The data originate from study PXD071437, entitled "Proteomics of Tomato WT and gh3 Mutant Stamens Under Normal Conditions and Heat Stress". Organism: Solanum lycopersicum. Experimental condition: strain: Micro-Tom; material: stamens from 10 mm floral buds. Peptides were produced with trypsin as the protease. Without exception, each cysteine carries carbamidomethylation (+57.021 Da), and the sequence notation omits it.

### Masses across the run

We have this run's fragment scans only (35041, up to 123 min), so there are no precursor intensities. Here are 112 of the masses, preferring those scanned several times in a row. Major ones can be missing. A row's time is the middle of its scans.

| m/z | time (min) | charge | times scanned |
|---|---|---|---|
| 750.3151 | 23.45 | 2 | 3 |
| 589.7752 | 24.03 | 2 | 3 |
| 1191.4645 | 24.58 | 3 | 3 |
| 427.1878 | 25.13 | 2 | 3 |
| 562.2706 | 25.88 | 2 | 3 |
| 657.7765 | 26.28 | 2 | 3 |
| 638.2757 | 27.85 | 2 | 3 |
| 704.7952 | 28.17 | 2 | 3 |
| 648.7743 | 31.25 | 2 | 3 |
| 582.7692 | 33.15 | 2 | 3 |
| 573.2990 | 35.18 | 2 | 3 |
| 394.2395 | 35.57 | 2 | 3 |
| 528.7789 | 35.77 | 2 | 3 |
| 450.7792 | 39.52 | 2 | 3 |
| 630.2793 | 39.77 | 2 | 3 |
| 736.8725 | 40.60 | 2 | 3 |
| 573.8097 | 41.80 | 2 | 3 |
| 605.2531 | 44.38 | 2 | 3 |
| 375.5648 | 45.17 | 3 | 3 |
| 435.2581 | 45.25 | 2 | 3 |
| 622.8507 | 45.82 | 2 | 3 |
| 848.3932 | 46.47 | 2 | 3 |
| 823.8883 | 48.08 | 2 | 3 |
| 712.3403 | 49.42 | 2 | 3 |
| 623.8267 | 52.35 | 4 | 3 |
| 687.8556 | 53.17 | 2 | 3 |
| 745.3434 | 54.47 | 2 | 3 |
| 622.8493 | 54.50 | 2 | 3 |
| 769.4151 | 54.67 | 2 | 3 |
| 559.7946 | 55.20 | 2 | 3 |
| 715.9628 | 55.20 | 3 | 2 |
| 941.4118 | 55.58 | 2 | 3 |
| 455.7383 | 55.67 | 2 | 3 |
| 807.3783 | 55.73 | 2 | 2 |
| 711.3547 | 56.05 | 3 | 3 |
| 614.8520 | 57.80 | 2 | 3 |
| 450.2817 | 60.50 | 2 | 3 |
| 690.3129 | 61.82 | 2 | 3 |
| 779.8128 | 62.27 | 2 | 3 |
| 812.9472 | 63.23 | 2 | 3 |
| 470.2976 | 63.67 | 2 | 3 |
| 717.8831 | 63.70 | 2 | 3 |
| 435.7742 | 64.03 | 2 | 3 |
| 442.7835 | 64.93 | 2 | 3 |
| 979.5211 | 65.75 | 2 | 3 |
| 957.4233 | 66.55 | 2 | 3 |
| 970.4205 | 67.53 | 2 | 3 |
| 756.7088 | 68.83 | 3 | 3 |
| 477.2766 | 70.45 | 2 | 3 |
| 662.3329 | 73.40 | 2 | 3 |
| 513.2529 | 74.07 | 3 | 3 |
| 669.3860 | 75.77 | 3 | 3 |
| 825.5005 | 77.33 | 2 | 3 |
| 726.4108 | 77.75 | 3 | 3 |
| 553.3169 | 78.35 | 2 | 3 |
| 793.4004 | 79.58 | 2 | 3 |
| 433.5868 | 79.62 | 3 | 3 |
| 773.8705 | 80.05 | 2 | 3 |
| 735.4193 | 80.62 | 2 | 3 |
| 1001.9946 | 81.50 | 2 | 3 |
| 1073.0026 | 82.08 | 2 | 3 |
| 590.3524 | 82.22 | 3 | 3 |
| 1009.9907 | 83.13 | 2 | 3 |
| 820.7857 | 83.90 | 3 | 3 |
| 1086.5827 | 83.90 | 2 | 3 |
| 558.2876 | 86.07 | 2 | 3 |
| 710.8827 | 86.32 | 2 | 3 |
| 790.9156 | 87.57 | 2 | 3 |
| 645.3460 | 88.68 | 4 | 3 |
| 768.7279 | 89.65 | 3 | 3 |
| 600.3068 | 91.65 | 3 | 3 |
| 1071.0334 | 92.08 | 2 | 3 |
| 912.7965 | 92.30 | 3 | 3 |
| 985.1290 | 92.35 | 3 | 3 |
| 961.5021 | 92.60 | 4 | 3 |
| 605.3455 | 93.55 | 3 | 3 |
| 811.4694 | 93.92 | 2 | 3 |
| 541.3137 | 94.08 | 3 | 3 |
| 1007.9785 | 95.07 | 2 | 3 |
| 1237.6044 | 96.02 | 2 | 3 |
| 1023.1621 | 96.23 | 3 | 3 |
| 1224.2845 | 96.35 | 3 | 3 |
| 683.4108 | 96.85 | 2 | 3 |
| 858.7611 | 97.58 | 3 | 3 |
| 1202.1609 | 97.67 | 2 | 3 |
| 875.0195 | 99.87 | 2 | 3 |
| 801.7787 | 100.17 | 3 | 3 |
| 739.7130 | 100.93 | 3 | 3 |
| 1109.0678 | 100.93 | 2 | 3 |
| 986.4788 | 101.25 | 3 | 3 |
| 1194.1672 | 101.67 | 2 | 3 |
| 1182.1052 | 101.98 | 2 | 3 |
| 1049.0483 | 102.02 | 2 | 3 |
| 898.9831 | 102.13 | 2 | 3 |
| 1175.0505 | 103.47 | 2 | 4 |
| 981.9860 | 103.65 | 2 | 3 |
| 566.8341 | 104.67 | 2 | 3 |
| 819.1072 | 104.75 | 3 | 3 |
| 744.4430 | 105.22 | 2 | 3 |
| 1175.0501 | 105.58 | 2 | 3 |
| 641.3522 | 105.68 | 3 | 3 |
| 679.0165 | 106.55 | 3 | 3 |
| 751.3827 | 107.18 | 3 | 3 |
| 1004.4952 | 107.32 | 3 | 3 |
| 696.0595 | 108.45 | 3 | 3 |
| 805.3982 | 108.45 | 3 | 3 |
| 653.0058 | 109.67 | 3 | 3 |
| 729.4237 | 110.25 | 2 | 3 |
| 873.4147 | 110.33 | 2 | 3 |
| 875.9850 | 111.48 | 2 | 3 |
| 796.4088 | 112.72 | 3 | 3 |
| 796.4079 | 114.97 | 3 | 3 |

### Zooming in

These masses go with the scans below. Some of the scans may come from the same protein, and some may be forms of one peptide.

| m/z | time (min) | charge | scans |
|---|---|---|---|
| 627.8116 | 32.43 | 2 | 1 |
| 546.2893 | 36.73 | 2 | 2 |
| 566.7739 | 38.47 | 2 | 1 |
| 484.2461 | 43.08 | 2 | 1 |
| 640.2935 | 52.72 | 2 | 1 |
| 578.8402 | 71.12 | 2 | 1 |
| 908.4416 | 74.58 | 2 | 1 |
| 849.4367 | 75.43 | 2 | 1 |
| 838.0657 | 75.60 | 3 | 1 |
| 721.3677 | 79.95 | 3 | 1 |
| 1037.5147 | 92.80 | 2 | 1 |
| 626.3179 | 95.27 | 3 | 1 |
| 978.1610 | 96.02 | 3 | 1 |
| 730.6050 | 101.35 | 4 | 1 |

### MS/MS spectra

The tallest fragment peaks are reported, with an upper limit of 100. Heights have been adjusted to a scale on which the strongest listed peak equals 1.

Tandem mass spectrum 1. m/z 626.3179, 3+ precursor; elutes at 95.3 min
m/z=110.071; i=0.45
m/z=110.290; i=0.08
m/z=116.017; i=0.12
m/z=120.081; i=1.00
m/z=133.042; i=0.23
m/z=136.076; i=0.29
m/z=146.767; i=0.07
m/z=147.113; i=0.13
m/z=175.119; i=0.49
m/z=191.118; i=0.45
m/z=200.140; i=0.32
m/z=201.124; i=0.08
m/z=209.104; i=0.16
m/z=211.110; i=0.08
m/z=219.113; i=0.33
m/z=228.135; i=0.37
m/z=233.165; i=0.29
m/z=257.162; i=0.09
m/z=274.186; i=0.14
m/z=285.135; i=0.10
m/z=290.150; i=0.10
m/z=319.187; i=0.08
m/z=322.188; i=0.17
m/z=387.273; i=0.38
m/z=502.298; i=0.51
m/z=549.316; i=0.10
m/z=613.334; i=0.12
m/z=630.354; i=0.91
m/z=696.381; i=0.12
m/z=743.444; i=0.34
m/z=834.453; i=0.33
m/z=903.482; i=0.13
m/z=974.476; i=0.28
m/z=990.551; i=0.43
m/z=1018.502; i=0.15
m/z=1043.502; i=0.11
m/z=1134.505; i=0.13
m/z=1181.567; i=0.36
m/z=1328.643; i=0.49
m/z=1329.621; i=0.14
Likeliest peptide: INIAHFYDCLQDIVR
Confidence: 0.99
Source protein: Vesicle-fusing ATPase (A0A3Q7FAZ1)
Fragment ions:
120.081,Imm-F
630.354,y5
502.298,y4
175.119,y1
1328.643,y10
110.071,Imm-H
387.273,y3
228.135,b2
1181.567,y9
743.444,y6
200.140,a2
136.076,Imm-Y
974.476,b8
133.042,Imm-C(cam)
322.188,internal-IAH
209.104,internal-AH
1018.502,y8
274.186,y2
903.482,y7
1134.505,b9
613.334,y5-NH3
696.381,b6
285.135,internal-HF
549.316,b5
257.162,y2-NH3
211.110,b2-NH3

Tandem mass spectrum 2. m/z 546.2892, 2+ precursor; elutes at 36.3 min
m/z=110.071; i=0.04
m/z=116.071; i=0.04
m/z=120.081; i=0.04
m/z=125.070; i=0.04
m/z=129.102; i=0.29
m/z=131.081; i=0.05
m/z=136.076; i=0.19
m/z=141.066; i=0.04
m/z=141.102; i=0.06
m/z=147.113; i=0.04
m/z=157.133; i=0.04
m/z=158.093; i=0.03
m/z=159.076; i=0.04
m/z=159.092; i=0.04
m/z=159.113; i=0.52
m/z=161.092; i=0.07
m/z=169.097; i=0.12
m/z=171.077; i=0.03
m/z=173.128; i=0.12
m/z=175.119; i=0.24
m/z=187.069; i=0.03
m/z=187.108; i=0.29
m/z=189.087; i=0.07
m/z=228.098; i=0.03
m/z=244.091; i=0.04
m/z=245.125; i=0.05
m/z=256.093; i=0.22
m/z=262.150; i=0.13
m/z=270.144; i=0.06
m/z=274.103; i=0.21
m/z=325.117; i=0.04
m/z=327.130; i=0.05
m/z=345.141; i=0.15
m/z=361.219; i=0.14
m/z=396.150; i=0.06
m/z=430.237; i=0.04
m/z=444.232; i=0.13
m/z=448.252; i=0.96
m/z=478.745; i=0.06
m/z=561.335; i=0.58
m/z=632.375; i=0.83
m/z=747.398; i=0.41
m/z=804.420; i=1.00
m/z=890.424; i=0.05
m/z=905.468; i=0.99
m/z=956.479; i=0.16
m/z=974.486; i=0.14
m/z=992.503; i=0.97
Likeliest peptide: VSTGDAISVSR
Confidence: 0.99
Source protein: Vesicle-fusing ATPase (A0A3Q7FAZ1)
Fragment ions:
804.420,y8
905.468,y9
992.503,y10
448.252,y4
632.375,y6
561.335,y5
159.113,a2
747.398,y7
187.108,b2
175.119,y1
256.093,internal-TGD-H2O
274.103,internal-TGD
345.141,internal-TGDA
974.486,y10-H2O
361.219,y3
444.232,y9-H2O^2
262.150,y2
169.097,b2-H2O
161.092,internal-ST-CO
189.087,internal-ST
270.144,b3-H2O
245.125,y2-NH3
131.081,internal-TG-CO
430.237,y4-H2O
244.091,internal-GDA
141.066,internal-TG-H2O
159.076,internal-TG
187.069,internal-DA
158.093,y1-NH3
171.077,internal-ST-H2O

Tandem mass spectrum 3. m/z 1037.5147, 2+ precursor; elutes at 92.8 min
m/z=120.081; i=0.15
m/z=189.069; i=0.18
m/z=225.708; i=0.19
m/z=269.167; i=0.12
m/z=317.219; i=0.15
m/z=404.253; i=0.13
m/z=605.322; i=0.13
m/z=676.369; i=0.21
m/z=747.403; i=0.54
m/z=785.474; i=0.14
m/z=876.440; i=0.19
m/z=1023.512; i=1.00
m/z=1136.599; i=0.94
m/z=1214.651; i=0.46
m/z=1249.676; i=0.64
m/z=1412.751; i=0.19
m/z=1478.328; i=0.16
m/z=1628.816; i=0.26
Likeliest peptide: GMVSADTYIIFEAANSSGIK
Confidence: 0.99
Source protein: Vesicle-fusing ATPase (A0A3Q7FAZ1)
Fragment ions:
1023.512,y10
1136.599,y11
1249.676,y12
747.403,y8
1628.816,y15
676.369,y7
876.440,y9
1412.751,y13
189.069,b2
120.081,Imm-F
317.219,y3
605.322,y6
404.253,y4

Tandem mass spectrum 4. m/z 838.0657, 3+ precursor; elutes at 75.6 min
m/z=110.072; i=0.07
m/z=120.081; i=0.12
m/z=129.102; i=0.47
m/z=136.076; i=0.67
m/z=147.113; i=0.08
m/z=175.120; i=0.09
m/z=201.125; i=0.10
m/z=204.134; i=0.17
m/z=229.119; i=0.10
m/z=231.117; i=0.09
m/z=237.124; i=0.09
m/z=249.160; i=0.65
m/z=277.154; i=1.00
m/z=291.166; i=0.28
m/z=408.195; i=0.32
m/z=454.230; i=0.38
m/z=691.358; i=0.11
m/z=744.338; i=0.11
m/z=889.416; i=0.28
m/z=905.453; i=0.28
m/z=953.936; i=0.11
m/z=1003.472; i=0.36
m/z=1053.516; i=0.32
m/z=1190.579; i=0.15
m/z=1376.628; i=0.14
Likeliest peptide: LYMVVEMAAQGEHGGTAEAIYSGK
Confidence: 0.99
Source protein: Vesicle-fusing ATPase (A0A3Q7FAZ1)
Fragment ions:
277.154,b2
136.076,Imm-Y
249.160,a2
129.102,y1-H2O
454.230,y4
1003.472,y20^2
1053.516,y11
408.195,b3
291.166,y3
889.416,y18^2
204.134,y2
1190.579,y12
953.936,y19^2
744.338,y15-NH3^2
229.119,internal-VE
201.125,internal-VE-CO
231.117,internal-MV
147.113,y1
110.072,Imm-H

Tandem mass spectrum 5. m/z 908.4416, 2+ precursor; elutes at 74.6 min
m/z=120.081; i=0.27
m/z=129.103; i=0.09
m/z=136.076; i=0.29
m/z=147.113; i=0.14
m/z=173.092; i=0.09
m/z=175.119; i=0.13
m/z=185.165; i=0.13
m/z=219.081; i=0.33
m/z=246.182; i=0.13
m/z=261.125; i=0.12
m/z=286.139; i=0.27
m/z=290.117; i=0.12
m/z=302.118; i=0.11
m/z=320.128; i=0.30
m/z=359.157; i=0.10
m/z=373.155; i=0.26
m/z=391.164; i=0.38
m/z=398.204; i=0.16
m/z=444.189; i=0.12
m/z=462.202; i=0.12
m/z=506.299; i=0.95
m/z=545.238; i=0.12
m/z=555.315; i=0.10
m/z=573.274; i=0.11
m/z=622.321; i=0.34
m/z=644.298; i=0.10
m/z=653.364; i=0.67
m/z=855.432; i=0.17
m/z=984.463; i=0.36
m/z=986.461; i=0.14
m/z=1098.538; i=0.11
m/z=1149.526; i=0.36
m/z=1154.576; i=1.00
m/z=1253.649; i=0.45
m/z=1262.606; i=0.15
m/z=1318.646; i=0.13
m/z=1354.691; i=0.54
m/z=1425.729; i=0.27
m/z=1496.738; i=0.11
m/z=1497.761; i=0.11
Likeliest peptide: TAM[Oxidation]AATVGIESDFPYVK
Confidence: 0.99
Source protein: Vesicle-fusing ATPase (A0A3Q7FAZ1)
Fragment ions:
1154.576,y10
506.299,y4
653.364,y5
1354.691,y12
1253.649,y11
391.164,b4
984.463,y8
219.081,internal-AM[Oxidation]
320.128,b3
136.076,Imm-Y
1425.729,y13
120.081,Imm-F
373.155,b4-H2O
855.432,y7
398.204,b5-CH4SO
147.113,y1
246.182,y2
444.189,b5-H2O
462.202,b5
290.117,internal-AM[Oxidation]A
261.125,internal-PY
545.238,b6-H2O
302.118,b3-H2O
173.092,b2
129.103,y1-H2O

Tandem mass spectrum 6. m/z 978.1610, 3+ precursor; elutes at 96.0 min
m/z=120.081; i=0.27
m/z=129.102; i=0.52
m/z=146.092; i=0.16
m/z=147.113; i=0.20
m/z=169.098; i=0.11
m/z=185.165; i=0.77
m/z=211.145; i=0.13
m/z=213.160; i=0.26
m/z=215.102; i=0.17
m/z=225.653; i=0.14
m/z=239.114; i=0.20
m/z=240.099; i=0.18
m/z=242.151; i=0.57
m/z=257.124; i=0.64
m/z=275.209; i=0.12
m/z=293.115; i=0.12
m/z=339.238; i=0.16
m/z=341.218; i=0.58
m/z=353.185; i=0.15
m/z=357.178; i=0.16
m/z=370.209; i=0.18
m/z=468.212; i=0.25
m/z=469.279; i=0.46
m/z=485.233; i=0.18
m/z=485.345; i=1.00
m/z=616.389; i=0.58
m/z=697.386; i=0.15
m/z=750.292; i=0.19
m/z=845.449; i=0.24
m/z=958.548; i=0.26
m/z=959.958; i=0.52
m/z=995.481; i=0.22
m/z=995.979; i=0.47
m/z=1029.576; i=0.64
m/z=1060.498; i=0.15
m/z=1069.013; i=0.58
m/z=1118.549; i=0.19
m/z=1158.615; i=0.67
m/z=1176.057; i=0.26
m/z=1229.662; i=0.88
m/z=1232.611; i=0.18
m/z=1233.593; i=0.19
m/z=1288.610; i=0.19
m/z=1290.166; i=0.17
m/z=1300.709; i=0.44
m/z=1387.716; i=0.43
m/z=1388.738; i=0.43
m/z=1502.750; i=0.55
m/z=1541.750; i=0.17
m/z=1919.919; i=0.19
Likeliest peptide: VLQQLDVFASDDVDSAAEALNDMPIKK
Confidence: 0.99
Source protein: Vesicle-fusing ATPase (A0A3Q7FAZ1)
Fragment ions:
485.345,y4
1229.662,y11
185.165,a2
1158.615,y10
1029.576,y9
257.124,internal-QQ
341.218,b3
1069.013,y20^2
616.389,y5
242.151,internal-LQ
1502.750,y14
959.958,y18^2
129.102,y1-H2O
995.979,y19^2 iso1
469.279,b4
1300.709,y12
1387.716,y13
120.081,Imm-F
1176.057,y22^2
213.160,b2
958.548,y8
845.449,y7
995.481,y19^2
147.113,y1
1118.549,y21^2
370.209,internal-LQQ
485.233,internal-QQLD
1232.611,y23^2
215.102,internal-DV
339.238,internal-PIK
357.178,internal-QLD
697.386,b6
1060.498,y20-NH3^2
211.145,internal-PI
275.209,y2

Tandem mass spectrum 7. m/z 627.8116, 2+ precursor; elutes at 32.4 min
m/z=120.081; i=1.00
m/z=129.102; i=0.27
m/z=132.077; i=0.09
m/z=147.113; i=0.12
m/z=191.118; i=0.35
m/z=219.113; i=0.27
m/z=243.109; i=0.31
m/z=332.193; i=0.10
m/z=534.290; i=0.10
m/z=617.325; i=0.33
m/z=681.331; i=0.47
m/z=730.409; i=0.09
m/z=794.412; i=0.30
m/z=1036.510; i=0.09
Likeliest peptide: FANQIM[Oxidation]TTGQK
Confidence: 0.99
Source protein: Vesicle-fusing ATPase (A0A3Q7FAZ1)
Fragment ions:
120.081,Imm-F
681.331,y6
191.118,a2
617.325,y6-CH4SO
243.109,internal-NQ
794.412,y7
129.102,y1-H2O
219.113,b2
147.113,y1
534.290,y5
332.193,y3
730.409,y7-CH4SO
1036.510,y9

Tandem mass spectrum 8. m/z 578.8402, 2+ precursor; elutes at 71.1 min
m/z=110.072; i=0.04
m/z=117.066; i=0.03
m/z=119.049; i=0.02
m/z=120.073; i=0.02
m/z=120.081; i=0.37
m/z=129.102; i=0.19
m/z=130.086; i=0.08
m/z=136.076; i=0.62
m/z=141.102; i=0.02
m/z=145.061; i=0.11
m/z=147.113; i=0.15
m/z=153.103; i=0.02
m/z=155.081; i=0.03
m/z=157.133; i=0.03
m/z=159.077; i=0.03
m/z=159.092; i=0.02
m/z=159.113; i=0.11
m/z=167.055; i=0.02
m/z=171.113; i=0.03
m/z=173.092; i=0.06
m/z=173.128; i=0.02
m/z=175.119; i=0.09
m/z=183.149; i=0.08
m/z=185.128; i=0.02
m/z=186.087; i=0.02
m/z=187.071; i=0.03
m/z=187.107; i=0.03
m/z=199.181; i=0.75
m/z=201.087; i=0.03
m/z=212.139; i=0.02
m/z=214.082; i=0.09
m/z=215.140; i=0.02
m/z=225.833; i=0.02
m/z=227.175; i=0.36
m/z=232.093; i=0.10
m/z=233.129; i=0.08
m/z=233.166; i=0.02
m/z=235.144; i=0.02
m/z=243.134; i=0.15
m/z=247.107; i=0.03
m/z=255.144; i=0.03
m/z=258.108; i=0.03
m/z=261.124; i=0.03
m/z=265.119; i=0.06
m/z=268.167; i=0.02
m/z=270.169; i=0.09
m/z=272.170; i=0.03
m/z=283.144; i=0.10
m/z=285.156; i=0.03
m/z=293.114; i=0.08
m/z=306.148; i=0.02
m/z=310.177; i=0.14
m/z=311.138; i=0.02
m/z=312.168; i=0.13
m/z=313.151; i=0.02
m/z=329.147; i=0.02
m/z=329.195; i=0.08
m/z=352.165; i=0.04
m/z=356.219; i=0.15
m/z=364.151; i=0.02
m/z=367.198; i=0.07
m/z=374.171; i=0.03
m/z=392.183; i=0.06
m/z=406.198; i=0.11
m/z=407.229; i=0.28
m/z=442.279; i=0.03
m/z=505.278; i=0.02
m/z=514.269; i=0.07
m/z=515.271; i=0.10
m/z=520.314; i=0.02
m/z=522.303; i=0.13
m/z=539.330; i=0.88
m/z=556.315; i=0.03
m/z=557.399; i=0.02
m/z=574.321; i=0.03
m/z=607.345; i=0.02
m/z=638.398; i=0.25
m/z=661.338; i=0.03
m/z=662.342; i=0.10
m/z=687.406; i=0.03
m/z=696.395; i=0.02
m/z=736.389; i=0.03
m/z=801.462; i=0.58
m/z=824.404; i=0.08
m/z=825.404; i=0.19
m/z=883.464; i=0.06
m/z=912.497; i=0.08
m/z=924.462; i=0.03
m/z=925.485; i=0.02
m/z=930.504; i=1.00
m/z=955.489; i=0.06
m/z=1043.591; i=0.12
Likeliest peptide: LLEYVPIGPR
Confidence: 0.99
Source protein: Vesicle-fusing ATPase (A0A3Q7FAZ1)
Fragment ions:
930.504,y8
539.330,y5
199.181,a2
136.076,Imm-Y
801.462,y7
227.175,b2
638.398,y6
356.219,b3
243.134,internal-LE
522.303,y9^2
312.168,y3-NH3
1043.591,y9
406.198,internal-LEY
270.169,y5^2
175.119,y1
912.497,y8-H2O
293.114,internal-EY
329.195,y3
265.119,internal-EY-CO
392.183,internal-EYV
374.171,internal-EYV-H2O
255.144,y2-NH3
171.113,internal-IG
442.279,y4
272.170,y2
155.081,internal-GP
215.140,internal-LE-CO
268.167,internal-PIG

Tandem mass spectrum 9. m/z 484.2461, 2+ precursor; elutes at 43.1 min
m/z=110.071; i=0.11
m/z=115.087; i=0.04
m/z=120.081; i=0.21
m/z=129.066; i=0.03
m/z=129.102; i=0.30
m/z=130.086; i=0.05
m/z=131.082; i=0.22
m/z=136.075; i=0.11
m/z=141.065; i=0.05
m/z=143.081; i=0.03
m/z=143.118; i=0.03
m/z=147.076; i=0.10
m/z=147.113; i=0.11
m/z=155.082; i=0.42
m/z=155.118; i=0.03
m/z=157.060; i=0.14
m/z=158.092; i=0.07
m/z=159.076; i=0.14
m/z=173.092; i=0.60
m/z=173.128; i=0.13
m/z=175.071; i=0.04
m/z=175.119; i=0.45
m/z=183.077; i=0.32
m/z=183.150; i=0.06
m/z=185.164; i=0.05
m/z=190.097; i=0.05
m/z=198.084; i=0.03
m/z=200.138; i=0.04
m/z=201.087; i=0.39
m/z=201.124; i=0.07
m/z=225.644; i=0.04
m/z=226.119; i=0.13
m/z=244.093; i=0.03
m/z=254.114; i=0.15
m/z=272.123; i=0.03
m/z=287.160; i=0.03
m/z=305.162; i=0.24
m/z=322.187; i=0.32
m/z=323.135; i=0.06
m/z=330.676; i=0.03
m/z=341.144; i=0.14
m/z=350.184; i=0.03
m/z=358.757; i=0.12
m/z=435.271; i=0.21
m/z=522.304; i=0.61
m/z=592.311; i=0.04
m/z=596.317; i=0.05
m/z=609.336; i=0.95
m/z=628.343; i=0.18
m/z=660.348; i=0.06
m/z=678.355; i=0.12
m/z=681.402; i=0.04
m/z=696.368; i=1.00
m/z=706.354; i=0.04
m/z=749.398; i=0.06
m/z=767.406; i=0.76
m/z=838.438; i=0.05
Likeliest peptide: EAASSSIFR
Confidence: 0.99
Source protein: Vesicle-fusing ATPase (A0A3Q7FAZ1)
Fragment ions:
696.368,y6
609.336,y5
767.406,y7
522.304,y4
173.092,a2
175.119,y1
201.087,b2
183.077,b2-H2O
322.187,y2
305.162,y2-NH3
131.082,internal-AS-CO
435.271,y3
120.081,Imm-F
254.114,b3-H2O
159.076,internal-AS
341.144,b4-H2O
157.060,internal-SS-H2O
173.128,internal-SI-CO
678.355,y6-H2O
147.076,internal-SS-CO
158.092,y1-NH3
201.124,internal-SI
749.398,y7-H2O
838.438,y8
141.065,internal-AS-H2O
592.311,y5-NH3
115.087,internal-AA-CO
175.071,internal-SS
272.123,b3
143.081,internal-AA

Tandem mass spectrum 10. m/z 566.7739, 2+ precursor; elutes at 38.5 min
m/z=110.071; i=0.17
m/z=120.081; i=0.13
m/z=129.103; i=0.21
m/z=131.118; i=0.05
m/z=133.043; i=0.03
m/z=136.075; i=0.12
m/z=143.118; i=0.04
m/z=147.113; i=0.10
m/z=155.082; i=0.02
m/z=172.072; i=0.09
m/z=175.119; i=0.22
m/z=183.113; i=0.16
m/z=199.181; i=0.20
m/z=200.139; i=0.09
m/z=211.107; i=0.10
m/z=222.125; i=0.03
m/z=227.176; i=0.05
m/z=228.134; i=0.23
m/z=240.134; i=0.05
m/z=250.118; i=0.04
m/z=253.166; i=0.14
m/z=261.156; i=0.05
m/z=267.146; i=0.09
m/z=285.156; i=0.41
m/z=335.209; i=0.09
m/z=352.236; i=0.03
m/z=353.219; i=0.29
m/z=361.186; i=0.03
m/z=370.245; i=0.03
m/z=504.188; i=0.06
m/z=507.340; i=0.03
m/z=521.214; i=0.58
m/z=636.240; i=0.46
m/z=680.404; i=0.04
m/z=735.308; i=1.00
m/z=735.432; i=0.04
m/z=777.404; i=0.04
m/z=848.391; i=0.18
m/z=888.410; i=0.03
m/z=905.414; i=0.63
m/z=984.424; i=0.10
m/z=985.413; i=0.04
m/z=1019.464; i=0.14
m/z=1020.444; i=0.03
Likeliest peptide: LNGIVDCGER
Confidence: 0.99
Source protein: Vesicle-fusing ATPase (A0A3Q7FAZ1)
Fragment ions:
735.308,y6
905.414,y8
521.214,y4
636.240,y5
285.156,b3
228.134,b2
175.119,y1
848.391,y7
1019.464,y9
211.107,b2-NH3
172.072,internal-NG
267.146,b3-H2O
200.139,a2
504.188,y4-NH3
361.186,y3
133.043,Imm-C(cam)

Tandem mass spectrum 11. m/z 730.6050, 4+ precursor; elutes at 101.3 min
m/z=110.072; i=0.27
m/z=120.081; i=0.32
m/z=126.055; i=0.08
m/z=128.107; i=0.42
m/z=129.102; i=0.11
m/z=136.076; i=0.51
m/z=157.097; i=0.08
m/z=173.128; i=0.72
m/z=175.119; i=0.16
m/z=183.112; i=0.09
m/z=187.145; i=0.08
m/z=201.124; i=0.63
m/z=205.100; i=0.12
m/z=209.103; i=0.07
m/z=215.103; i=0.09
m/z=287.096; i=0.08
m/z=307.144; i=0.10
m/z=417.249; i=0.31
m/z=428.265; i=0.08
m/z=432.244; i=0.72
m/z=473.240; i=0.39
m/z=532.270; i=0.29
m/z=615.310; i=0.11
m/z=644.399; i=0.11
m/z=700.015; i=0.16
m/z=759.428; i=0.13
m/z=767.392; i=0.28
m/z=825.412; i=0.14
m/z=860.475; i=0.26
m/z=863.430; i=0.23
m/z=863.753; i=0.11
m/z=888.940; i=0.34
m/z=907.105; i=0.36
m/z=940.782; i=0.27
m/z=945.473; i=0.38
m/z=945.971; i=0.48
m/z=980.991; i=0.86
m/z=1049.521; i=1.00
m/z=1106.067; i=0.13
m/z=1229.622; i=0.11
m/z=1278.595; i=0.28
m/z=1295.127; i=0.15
Likeliest peptide: VTMDDFLHAINEVRPAFGASTDDLER
Confidence: 0.99
Source protein: Vesicle-fusing ATPase (A0A3Q7FAZ1)
Fragment ions:
1049.521,y19^2
980.991,y18^2
173.128,a2
201.124,b2
945.971,y17^2 iso1
945.473,y17^2
907.105,y24^3
888.940,y16^2
120.081,Imm-F
417.249,y3
532.270,y4
1278.595,y12
767.392,y14^2
110.072,Imm-H
940.782,y25^3
863.430,y23^3
175.119,y1
700.015,y19^3
1106.067,y20^2
183.112,b2-H2O
209.103,internal-HA

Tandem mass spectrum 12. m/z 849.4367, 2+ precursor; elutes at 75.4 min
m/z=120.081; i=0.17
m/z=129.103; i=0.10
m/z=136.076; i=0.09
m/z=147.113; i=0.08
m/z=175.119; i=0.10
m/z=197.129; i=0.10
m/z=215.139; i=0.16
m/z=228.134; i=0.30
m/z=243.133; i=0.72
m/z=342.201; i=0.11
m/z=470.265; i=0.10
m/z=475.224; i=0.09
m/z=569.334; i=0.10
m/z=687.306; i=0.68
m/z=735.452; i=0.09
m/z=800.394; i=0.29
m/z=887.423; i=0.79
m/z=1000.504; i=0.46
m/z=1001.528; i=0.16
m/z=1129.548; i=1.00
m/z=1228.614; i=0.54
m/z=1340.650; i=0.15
Likeliest peptide: LEVQVEISLPDENGR
Confidence: 0.99
Source protein: Vesicle-fusing ATPase (A0A3Q7FAZ1)
Fragment ions:
1129.548,y10
887.423,y8
243.133,b2
687.306,y6
1228.614,y11
1000.504,y9
228.134,internal-VQ
800.394,y7
215.139,a2
342.201,b3
175.119,y1
569.334,b5
470.265,b4
475.224,y4

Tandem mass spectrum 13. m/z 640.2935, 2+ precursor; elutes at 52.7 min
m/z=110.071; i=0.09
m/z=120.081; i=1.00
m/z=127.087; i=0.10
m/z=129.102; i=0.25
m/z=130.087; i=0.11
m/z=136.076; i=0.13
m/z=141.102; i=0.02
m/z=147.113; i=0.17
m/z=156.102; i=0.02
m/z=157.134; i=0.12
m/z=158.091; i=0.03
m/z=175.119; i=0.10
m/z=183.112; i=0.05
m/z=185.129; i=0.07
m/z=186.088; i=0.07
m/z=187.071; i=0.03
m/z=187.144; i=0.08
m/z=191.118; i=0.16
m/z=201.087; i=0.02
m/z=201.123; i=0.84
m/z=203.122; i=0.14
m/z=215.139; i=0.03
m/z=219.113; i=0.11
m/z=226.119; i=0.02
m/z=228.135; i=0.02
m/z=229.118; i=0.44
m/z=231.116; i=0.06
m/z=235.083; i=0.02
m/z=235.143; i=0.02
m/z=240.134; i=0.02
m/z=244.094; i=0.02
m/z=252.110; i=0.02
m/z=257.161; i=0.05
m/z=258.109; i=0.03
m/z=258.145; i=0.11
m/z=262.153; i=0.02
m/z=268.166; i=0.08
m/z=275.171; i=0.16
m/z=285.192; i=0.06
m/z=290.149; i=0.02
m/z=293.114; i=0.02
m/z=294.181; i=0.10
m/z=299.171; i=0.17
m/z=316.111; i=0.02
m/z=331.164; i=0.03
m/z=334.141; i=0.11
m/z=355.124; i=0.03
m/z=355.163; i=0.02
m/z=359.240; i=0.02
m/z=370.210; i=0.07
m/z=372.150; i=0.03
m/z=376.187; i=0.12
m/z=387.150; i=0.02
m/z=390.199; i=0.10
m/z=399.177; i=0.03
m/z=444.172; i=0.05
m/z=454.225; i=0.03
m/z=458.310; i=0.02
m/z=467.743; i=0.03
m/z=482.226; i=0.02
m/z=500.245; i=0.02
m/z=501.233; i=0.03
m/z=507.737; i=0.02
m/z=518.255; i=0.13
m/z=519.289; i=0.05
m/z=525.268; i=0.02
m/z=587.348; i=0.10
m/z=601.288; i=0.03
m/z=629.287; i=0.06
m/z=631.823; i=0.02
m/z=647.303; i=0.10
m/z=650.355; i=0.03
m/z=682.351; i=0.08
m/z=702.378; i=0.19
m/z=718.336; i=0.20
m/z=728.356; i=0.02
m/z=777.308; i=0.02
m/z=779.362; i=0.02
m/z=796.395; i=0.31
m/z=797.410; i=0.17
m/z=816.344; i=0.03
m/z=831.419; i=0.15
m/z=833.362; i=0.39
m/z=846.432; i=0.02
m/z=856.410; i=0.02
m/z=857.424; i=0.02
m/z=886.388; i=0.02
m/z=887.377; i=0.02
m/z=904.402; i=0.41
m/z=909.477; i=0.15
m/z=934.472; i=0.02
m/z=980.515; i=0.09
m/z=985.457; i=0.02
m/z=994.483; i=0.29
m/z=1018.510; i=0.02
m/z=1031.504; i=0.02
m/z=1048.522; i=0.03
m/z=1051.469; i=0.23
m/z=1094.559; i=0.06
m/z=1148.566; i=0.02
Likeliest peptide: DLFADAEQDQK
Confidence: 0.99
Source protein: Vesicle-fusing ATPase (A0A3Q7FAZ1)
Fragment ions:
120.081,Imm-F
201.123,a2
229.118,b2
904.402,y8
833.362,y7
129.102,y1-H2O
1051.469,y9
718.336,y6
147.113,y1
275.171,y2
191.118,internal-FA-CO
518.255,y4
376.187,b3
219.113,internal-FA
258.145,y2-NH3
334.141,internal-FAD
130.087,y1-NH3
390.199,y3
647.303,y5
629.287,y5-H2O
444.172,internal-DAEQ
257.161,y2-H2O
258.109,internal-EQ
187.071,internal-AD
372.150,internal-QDQ
501.233,y4-NH3
816.344,y7-NH3
886.388,y8-H2O
500.245,y4-H2O
887.377,y8-NH3
387.150,internal-ADAE
201.087,internal-AE
244.094,internal-QD

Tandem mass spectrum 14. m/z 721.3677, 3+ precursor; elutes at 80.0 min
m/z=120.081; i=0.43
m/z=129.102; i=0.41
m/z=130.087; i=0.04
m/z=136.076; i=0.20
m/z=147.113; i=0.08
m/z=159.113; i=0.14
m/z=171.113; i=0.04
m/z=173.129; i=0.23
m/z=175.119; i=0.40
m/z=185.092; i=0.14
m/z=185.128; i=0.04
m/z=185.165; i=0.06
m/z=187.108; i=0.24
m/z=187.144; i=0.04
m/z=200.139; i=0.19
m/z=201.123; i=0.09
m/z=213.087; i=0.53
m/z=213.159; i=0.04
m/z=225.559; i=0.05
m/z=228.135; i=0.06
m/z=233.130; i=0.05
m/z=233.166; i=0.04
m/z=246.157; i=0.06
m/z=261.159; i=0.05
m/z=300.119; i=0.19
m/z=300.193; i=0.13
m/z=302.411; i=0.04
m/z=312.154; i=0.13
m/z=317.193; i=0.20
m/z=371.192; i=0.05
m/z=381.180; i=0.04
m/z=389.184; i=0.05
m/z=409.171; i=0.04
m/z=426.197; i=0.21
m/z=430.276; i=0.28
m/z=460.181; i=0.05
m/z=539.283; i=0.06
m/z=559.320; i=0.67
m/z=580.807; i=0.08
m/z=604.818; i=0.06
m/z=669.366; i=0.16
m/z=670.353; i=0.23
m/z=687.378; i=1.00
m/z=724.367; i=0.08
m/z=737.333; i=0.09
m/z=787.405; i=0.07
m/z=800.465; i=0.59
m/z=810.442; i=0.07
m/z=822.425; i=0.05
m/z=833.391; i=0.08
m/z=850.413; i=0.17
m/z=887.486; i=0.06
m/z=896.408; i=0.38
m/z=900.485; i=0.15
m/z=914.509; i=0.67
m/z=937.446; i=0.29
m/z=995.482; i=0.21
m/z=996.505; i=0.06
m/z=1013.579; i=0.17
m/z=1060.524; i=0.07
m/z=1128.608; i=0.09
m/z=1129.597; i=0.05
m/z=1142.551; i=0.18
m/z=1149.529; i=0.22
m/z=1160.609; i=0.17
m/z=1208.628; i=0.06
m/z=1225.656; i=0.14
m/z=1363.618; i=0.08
Likeliest peptide: MKENSFLSPDVNLQELAAR
Confidence: 0.98
Source protein: Vesicle-fusing ATPase (A0A3Q7FAZ1)
Fragment ions:
687.378,y6
559.320,y5
914.509,y8
800.465,y7
213.087,internal-PD
120.081,Imm-F
175.119,y1
937.446,b8
430.276,y4
173.129,internal-LS-CO
670.353,y6-NH3
1149.529,b10
426.197,internal-PDVN
317.193,y3
300.119,internal-SPD
200.139,internal-NL-CO
850.413,b7
1013.579,y9
669.366,y6-H2O
1225.656,y11
185.092,internal-SP
312.154,internal-PDV
201.123,internal-LS
1128.608,y10
737.333,b6
833.391,b7-NH3
228.135,internal-NL
246.157,y2
539.283,internal-PDVNL
1208.628,y11-NH3
604.818,y11-NH3^2
822.425,a7
371.192,internal-LQE
389.184,b3
261.159,internal-FL
185.128,internal-LA
233.166,internal-FL-CO
Likely co-fragmented peptide: SVLFVGDLSYADR (2+), giving b2 187.108, b3 300.193, y6 724.367, y8 896.408, y9 995.482, y10 1142.551

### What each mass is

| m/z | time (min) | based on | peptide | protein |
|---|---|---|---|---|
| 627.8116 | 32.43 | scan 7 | FANQIM[Oxidation]TTGQK | Vesicle-fusing ATPase (A0A3Q7FAZ1) |
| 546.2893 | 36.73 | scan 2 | VSTGDAISVSR | Vesicle-fusing ATPase (A0A3Q7FAZ1) |
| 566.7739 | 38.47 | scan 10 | LNGIVDCGER | Vesicle-fusing ATPase (A0A3Q7FAZ1) |
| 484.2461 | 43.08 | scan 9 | EAASSSIFR | Vesicle-fusing ATPase (A0A3Q7FAZ1) |
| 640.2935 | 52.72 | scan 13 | DLFADAEQDQK | Vesicle-fusing ATPase (A0A3Q7FAZ1) |
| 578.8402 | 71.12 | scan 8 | LLEYVPIGPR | Vesicle-fusing ATPase (A0A3Q7FAZ1) |
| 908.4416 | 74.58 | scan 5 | TAM[Oxidation]AATVGIESDFPYVK | Vesicle-fusing ATPase (A0A3Q7FAZ1) |
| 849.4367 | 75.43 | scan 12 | LEVQVEISLPDENGR | Vesicle-fusing ATPase (A0A3Q7FAZ1) |
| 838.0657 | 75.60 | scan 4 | LYMVVEMAAQGEHGGTAEAIYSGK | Vesicle-fusing ATPase (A0A3Q7FAZ1) |
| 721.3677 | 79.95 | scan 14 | MKENSFLSPDVNLQELAAR | Vesicle-fusing ATPase (A0A3Q7FAZ1) |
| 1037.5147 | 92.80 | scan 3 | GMVSADTYIIFEAANSSGIK | Vesicle-fusing ATPase (A0A3Q7FAZ1) |
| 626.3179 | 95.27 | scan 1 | INIAHFYDCLQDIVR | Vesicle-fusing ATPase (A0A3Q7FAZ1) |
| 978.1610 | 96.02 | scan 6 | VLQQLDVFASDDVDSAAEALNDMPIKK | Vesicle-fusing ATPase (A0A3Q7FAZ1) |
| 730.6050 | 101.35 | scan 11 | VTMDDFLHAINEVRPAFGASTDDLER | Vesicle-fusing ATPase (A0A3Q7FAZ1) |

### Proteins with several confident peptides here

- Scans 1, 2, 3, 4, 5, 6, 7, 8, 9, 10, 11, 12, 13 and 14: 14 peptides of Vesicle-fusing ATPase (A0A3Q7FAZ1). These scans cover residues 34-44, 85-95, 125-144, 150-158, 253-263, 338-352, 363-381, 422-447, 450-459, 496-512, 554-563, 624-674 and 677-691 of its 692 residues.